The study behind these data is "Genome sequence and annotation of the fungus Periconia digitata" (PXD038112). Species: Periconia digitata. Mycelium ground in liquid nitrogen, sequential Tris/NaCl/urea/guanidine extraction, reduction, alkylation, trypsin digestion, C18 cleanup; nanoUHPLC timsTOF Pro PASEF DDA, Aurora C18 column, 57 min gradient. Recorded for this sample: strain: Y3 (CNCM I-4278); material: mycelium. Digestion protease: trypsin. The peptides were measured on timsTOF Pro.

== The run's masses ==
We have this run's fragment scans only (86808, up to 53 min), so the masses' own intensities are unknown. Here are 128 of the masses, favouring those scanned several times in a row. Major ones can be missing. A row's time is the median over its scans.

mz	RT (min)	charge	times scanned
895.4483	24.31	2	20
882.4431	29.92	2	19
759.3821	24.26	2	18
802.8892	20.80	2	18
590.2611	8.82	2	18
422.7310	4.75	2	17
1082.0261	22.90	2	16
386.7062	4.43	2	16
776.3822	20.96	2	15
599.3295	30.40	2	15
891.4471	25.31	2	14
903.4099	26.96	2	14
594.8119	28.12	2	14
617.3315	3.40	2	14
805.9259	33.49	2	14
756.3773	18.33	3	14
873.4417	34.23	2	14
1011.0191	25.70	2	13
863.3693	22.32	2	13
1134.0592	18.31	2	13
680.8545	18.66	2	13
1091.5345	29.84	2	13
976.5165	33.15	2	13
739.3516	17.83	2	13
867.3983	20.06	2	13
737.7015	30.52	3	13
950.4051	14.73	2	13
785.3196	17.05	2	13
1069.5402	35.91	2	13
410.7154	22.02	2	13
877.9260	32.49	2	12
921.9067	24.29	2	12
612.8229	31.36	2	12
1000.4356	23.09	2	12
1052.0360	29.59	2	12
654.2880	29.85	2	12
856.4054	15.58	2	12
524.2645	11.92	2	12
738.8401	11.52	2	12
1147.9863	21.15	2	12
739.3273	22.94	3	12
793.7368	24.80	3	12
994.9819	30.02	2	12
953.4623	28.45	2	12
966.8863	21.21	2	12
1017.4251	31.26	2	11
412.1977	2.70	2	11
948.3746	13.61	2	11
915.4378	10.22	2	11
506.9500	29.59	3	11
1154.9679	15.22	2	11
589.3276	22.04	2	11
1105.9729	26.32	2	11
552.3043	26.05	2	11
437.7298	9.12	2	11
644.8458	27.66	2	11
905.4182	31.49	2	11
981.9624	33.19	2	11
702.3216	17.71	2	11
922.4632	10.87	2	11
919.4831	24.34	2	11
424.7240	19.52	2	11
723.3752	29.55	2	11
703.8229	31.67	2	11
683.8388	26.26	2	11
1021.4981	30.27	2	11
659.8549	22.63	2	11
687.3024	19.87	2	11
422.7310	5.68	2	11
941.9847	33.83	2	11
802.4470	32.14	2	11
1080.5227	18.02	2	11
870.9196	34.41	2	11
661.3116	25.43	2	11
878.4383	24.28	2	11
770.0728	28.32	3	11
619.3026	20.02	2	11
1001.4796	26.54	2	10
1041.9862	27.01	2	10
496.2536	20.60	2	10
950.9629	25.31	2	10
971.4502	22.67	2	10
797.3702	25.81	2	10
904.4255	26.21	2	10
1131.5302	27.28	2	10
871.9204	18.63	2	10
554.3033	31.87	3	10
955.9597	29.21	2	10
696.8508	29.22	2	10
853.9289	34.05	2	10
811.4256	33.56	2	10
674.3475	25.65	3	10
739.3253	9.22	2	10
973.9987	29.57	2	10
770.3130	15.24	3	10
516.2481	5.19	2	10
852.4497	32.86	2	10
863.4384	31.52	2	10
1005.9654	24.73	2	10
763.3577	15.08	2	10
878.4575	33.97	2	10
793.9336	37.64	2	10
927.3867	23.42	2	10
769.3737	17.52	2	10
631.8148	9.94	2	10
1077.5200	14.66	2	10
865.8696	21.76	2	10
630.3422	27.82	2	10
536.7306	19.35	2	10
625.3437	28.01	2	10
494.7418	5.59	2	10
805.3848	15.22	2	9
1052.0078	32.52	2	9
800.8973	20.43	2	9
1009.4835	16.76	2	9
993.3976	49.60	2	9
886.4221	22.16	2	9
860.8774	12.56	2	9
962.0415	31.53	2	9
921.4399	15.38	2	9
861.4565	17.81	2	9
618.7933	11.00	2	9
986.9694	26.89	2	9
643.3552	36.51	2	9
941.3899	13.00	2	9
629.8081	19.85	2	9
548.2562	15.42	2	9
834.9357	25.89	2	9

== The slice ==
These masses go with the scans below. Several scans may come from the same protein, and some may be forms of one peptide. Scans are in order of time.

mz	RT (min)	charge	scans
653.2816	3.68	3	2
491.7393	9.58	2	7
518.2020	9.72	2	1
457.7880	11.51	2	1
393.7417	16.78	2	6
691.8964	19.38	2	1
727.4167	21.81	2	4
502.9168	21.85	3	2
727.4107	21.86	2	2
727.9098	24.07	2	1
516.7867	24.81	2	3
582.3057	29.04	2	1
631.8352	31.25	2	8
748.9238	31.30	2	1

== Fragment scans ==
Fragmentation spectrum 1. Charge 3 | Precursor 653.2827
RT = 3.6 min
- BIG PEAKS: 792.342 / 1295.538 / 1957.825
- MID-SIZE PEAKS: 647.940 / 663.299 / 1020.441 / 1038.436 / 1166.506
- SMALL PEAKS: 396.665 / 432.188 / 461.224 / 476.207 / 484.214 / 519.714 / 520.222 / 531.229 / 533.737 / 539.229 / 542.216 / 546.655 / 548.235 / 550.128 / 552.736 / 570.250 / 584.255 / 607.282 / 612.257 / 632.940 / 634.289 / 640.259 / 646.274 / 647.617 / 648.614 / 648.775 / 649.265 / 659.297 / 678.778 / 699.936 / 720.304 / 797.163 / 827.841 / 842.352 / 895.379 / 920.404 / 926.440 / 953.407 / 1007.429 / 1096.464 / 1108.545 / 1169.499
Peptide matches: {"TPEAHAEGTGSGAEGSNETR": "strong"}
Peak identities: {"precursor": 1957.825, "b14": 1295.538, "y7": 792.342, "y6": 663.299, "b11-H2O": 1020.441, "b13": 1166.506, "b11": 1038.436, "y9": 920.404, "y6-NH3": 646.274, "b12-H2O++": 539.229, "y8++": 432.188, "b16++": 720.304, "b12++": 548.235, "b6": 607.282, "y10": 1007.429, "precursor-NH3+++": 647.617, "b10++": 476.207, "b11++": 519.714}

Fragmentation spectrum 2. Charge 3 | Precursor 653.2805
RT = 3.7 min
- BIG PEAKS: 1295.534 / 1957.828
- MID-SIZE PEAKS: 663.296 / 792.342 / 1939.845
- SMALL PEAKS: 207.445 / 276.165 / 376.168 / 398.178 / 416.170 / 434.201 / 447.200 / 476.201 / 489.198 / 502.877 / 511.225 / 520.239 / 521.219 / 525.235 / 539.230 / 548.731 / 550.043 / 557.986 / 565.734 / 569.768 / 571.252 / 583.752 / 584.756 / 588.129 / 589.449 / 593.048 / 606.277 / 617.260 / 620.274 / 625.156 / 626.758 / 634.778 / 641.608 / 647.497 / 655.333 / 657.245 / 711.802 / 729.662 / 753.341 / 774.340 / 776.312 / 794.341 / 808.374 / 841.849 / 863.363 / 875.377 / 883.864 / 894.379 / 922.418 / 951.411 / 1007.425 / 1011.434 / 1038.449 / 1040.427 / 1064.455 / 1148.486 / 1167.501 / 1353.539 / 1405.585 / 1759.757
Same precursor as scan 1 and at about the same time. The peaks in common include scan 1's b10++, b11, b14, y6, y7 and y10.
Peptide matches: {"TPEAHAEGTGSGAEGSNETR": "strong"}
Peak identities: {"precursor": 1957.828, "b14": 1295.534, "y7": 792.342, "y6": 663.296, "b13-H2O": 1148.486, "y8": 863.363, "b12-H2O++": 539.230, "y5": 606.277, "y18": 1759.757, "y11": 1064.455, "y2": 276.165, "b11": 1038.449, "y15++": 711.802, "b13++": 583.752, "y10": 1007.425, "b10": 951.411, "b9": 894.379, "b18++": 841.849, "b10++": 476.201, "b19-NH3++": 883.864, "y7-H2O": 774.340, "y15-NH3": 1405.585}

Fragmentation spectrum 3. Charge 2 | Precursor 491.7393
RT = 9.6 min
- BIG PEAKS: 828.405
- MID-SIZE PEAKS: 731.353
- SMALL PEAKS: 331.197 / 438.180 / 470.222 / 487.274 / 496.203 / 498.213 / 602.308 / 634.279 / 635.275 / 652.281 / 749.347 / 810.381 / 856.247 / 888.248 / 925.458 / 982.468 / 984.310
Peptide matches: {"GPPEDGVPSK": "very strong"}
Peak identities: {"y8": 828.405, "y7": 731.353, "y9": 925.458, "PEDGV internal": 498.213, "b7": 652.281, "y3": 331.197, "y6": 602.308, "y8-H2O": 810.381, "b5": 496.203, "b8": 749.347, "b7-H2O": 634.279}

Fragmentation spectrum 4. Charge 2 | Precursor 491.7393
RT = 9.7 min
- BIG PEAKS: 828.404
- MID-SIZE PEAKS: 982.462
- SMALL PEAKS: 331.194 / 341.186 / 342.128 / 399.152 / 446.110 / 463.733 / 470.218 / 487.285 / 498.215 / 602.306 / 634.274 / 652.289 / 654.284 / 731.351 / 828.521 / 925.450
Same precursor as scan 3 and at about the same time. Recurring here: scan 3's b7, y3, y6, y7, y8 and y9.
Peptide matches: {"GPPEDGVPSK": "very strong"}
Peak identities: {"y8": 828.404, "y7": 731.351, "y3": 331.194, "y9": 925.450, "PEDGV internal": 498.215, "y6": 602.306, "b7": 652.289, "y5": 487.285, "b7-H2O": 634.274, "PED internal": 342.128}

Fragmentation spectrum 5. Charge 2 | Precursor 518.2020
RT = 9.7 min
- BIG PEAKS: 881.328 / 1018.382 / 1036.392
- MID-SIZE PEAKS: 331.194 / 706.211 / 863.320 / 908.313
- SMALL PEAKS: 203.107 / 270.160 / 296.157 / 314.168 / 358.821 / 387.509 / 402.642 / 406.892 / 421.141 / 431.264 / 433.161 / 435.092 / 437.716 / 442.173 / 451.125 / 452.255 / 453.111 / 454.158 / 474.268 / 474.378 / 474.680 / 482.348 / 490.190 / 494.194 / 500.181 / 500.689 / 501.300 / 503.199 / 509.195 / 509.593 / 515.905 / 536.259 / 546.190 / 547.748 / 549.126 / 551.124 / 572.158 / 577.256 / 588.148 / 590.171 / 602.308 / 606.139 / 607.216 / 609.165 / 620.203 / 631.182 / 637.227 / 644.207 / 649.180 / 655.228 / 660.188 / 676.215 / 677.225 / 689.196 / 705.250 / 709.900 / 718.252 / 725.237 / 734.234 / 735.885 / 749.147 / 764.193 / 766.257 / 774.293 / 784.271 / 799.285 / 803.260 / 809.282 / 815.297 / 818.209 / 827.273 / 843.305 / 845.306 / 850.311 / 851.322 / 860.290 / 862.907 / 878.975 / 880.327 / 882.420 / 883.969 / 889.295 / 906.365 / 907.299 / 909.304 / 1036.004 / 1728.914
Compared with scan 3, the neutral mass is about 52.93 Da heavier. The peaks in common include that scan's y3. Moved by the same mass: that scan's y6 to 655.228, y7 to 784.271, y8 to 881.328.
Peptide matches: {"GPPEDGVPSK with an iron(III) ion in place of three protons (+52.911 Da); the site is not settled": "strong"}
Peak identities: {"y8": 881.328, "y8-H2O": 863.320, "y3": 331.194, "precursor-H2O++": 509.195, "b9": 889.295, "y7": 784.271, "y6": 655.228, "y7-H2O": 766.257, "y3-NH3": 314.168, "b6": 606.139}

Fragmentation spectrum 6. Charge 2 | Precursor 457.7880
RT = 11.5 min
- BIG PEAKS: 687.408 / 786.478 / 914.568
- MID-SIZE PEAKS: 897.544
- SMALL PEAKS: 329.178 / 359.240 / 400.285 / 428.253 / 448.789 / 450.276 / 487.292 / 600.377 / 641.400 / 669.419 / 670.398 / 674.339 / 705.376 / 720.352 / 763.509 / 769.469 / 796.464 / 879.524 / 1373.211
Peptide matches: {"KVSIQLAR": "very strong"}
Peak identities: {"y6": 687.408, "y7": 786.478, "precursor": 914.568, "y4": 487.292, "y5": 600.377, "SIQ internal": 329.178, "y3": 359.240, "b6": 669.419, "precursor-H2O++": 448.789}

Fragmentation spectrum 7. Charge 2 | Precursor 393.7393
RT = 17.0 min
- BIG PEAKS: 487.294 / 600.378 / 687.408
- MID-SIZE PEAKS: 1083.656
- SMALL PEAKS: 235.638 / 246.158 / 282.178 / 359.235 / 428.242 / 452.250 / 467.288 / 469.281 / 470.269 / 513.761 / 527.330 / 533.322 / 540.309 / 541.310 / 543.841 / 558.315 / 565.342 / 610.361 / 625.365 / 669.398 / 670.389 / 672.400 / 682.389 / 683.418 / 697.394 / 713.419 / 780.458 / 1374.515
Relative to scan 6, the neutral mass is about 128.10 Da lighter. Recurring here: that scan's y3, y4, y5 and y6.
Peptide matches: {"VSIQLAR": "very strong"}
Peak identities: {"y6": 687.408, "y5": 600.378, "y4": 487.294, "y6-H2O": 669.398, "y4-NH3": 470.269, "y3": 359.235, "y6-NH3": 670.389, "b4": 428.242, "y4-H2O": 469.281, "b3-H2O": 282.178, "y4-NH3++": 235.638, "y2": 246.158}

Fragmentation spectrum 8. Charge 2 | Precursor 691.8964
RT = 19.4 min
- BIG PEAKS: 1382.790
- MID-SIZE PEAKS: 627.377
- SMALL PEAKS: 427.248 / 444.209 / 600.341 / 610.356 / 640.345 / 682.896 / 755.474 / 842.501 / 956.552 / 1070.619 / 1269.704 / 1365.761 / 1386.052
Peptide matches: {"IAELNSKPILER": "strong"}
Peak identities: {"precursor": 1382.790, "y5": 627.377, "y8": 956.552, "y11": 1269.704, "y7": 842.501, "y6": 755.474, "precursor-H2O++": 682.896, "b4": 427.248, "y5-NH3": 610.356}

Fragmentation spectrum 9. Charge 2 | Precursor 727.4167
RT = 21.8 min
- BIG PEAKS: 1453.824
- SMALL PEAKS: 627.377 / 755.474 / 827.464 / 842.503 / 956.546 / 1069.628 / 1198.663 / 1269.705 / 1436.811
Relative to scan 8, the neutral mass is about 71.04 Da heavier. Recurring here: that scan's y5, y6, y7, y8 and y11.
Peptide matches: {"AIAELNSKPILER": "very strong"}
Peak identities: {"precursor": 1453.824, "y11": 1269.705, "y5": 627.377, "y9": 1069.628, "y8": 956.546, "y10": 1198.663, "y6": 755.474, "y7": 842.503}

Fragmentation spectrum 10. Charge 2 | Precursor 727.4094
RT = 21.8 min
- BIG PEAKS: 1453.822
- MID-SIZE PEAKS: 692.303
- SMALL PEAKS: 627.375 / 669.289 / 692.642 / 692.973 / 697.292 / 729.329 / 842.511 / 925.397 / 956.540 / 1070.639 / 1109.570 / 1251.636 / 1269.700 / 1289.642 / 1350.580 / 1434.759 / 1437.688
The same precursor as scan 9 and at about the same time. The peaks in common include that scan's y5, y7, y8 and y11.
Peptide matches: {"AIAELNSKPILER": "strong"}
Peak identities: {"y11": 1269.700, "y5": 627.375, "y8": 956.540, "y7": 842.511}

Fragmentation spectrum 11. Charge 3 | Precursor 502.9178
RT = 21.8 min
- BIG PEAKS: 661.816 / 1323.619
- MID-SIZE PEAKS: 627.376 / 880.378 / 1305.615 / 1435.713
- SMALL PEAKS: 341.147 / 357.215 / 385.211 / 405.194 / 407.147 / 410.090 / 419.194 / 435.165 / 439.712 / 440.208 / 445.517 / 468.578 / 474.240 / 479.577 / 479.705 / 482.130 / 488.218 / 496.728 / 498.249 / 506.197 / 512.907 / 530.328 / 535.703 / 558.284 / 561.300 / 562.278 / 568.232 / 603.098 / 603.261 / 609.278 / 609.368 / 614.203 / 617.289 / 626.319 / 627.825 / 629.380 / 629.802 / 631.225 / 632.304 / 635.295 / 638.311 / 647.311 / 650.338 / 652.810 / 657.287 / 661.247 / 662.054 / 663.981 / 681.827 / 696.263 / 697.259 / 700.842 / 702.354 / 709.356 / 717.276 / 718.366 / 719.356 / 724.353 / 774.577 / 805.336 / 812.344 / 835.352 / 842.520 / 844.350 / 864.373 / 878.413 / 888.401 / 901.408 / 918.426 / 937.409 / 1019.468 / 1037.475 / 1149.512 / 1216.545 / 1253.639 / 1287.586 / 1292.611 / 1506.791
Peptide matches: unidentified

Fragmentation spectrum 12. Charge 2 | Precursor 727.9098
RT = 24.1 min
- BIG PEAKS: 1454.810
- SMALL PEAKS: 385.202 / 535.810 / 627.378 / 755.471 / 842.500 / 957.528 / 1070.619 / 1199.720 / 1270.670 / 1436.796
Against scan 9, the neutral mass is about 0.99 Da heavier. Recurring here: that scan's y5, y6 and y7. Moved by the same mass: that scan's y8 to 957.528, y9 to 1070.619.
Peptide matches: {"AIAELN[Deamidated]SKPILER": "strong"}
Peak identities: {"precursor": 1454.810, "y8": 957.528, "y7": 842.500, "y6": 755.471, "y9": 1070.619, "b4": 385.202, "y5": 627.378, "y9++": 535.810}

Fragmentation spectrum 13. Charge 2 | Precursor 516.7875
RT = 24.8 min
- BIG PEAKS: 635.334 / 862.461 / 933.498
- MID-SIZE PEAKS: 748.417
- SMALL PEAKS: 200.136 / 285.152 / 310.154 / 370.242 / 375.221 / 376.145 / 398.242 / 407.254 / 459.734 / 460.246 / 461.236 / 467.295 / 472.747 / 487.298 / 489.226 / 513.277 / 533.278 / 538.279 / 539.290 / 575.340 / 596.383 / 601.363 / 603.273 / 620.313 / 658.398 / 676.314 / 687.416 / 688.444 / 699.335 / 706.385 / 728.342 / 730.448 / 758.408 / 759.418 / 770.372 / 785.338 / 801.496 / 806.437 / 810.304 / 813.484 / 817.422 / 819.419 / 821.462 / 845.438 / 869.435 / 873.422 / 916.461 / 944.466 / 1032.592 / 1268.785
Peptide matches: {"VANLPYDLK": "very strong"}
Peak identities: {"y5": 635.334, "y7": 862.461, "y8": 933.498, "y6": 748.417, "b3": 285.152, "y4": 538.279, "PYD internal": 376.145, "y8-NH3": 916.461, "y3": 375.221, "b4": 398.242, "y7-NH3": 845.438, "a4": 370.242, "b8-NH3": 869.435}

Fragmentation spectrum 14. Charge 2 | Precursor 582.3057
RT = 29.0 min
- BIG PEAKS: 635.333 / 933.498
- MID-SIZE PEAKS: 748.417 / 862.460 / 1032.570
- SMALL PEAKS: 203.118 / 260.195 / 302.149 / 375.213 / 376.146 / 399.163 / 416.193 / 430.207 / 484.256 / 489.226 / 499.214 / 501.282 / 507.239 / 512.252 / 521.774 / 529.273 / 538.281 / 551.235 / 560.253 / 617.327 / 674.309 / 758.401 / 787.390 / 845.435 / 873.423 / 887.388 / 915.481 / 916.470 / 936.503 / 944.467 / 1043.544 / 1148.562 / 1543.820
Compared with scan 13, this peptide measures about 131.04 Da heavier. Shared peaks include that scan's y4, y5, y6, y7 and y8. Shifted by that mass: scan 13's b3 to 416.193 (b4 here), b4 to 529.273 (b5 here).
Peptide matches: {"MVANLPYDLK": "very strong"}
Peak identities: {"y8": 933.498, "y5": 635.333, "y7": 862.460, "y6": 748.417, "y9": 1032.570, "PYD internal": 376.146, "y8-NH3": 916.470, "b5": 529.273, "y8-H2O": 915.481, "y5-H2O": 617.327, "b4": 416.193, "y7-NH3": 845.435, "y4": 538.281, "a5": 501.282, "b5-NH3": 512.252, "a2": 203.118, "b4-NH3": 399.163, "b3": 302.149, "b8-NH3": 887.388, "y2": 260.195}

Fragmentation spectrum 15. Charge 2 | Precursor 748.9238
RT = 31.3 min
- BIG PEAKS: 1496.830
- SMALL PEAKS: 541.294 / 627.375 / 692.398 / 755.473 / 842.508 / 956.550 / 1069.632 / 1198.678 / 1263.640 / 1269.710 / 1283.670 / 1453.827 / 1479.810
Compared with scan 9, this peptide measures about 43.01 Da heavier. Shared peaks include that scan's y5, y6, y7, y8, y9, y10 and y11.
Peptide matches: {"[Carbamyl]-AIAELNSKPILER": "strong"}
Peak identities: {"precursor": 1496.830, "y5": 627.375, "y11": 1269.710, "y8": 956.550, "y9": 1069.632, "y6": 755.473, "y10": 1198.678, "y7": 842.508, "b5": 541.294}

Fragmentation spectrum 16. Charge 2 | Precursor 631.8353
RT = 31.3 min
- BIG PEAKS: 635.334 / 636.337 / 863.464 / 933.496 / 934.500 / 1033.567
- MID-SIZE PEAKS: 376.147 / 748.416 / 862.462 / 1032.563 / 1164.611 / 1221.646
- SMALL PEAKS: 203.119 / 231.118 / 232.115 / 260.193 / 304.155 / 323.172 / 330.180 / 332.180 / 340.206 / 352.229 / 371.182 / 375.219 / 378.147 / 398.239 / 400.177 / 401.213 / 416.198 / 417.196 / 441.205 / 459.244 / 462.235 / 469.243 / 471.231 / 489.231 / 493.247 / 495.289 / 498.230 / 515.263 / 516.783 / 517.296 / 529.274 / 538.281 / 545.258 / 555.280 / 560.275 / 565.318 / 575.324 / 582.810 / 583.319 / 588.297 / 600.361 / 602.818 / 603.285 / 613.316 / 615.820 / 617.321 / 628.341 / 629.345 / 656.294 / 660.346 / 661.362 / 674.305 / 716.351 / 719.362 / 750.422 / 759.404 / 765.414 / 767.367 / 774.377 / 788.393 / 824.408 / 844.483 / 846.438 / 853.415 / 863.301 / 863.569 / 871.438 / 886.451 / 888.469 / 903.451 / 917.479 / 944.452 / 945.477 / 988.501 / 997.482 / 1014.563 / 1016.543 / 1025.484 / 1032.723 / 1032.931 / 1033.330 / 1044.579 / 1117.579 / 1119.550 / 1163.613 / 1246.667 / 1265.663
Compared with scan 14, the neutral mass is about 99.06 Da heavier. Recurring here: that scan's y2, y4, y5, y6, y7, y8 and y9. Moved by the same mass: that scan's b3 to 401.213 (b4 here), b4 to 515.263 (b5 here), b5 to 628.341 (b6 here).
Peptide matches: {"VMVANLPYDLK": "very strong"}
Peak identities: {"y5": 635.334, "y8": 933.496, "y6": 748.416, "y9": 1032.563, "y7": 862.462, "PYD internal": 376.147, "b2": 231.118, "y5-H2O": 617.321, "y2": 260.193, "LPYD internal": 489.231, "b4": 401.213, "y3": 375.219, "b3": 330.180, "b8": 888.469, "a2": 203.119, "b6": 628.341, "VANL internal": 398.239, "b8-NH3": 871.438, "y9-H2O": 1014.563, "y9++": 516.783, "y4": 538.281, "b5-NH3": 498.230, "y10": 1163.613, "b5": 515.263}

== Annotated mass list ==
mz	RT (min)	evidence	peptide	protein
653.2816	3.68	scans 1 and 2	TPEAHAEGTGSGAEGSNETR	RRM domain-containing protein (A0A9W4UMH0)
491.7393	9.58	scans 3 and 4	GPPEDGVPSK	RRM domain-containing protein (A0A9W4UMH0)
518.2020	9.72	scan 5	GPPEDGVPSK and an iron(III) ion in place of three protons (+52.911 Da), position not fixed by the fragments	RRM domain-containing protein (A0A9W4UMH0)
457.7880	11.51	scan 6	KVSIQLAR	RRM domain-containing protein (A0A9W4UMH0)
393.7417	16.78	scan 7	VSIQLAR	RRM domain-containing protein (A0A9W4UMH0)
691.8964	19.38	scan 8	IAELNSKPILER	RRM domain-containing protein (A0A9W4UMH0)
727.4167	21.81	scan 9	AIAELNSKPILER	RRM domain-containing protein (A0A9W4UMH0)
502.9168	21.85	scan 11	unknown	-
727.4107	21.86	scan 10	AIAELNSKPILER	RRM domain-containing protein (A0A9W4UMH0)
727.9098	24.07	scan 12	AIAELN[Deamidated]SKPILER	RRM domain-containing protein (A0A9W4UMH0)
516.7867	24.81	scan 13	VANLPYDLK	RRM domain-containing protein (A0A9W4UMH0)
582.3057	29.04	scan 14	MVANLPYDLK	RRM domain-containing protein (A0A9W4UMH0)
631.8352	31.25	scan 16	VMVANLPYDLK	RRM domain-containing protein (A0A9W4UMH0)
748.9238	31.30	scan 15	[Carbamyl]-AIAELNSKPILER	RRM domain-containing protein (A0A9W4UMH0)

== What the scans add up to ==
- Scans 1, 2, 3, 4, 5, 6, 7, 8, 9, 10, 12, 13, 14, 15 and 16: 9 peptides of RRM domain-containing protein (PDIGIT_LOCUS10049, A0A9W4UMH0). These scans cover residues 103-143, 226-235 and 238-248 of its 367 residues.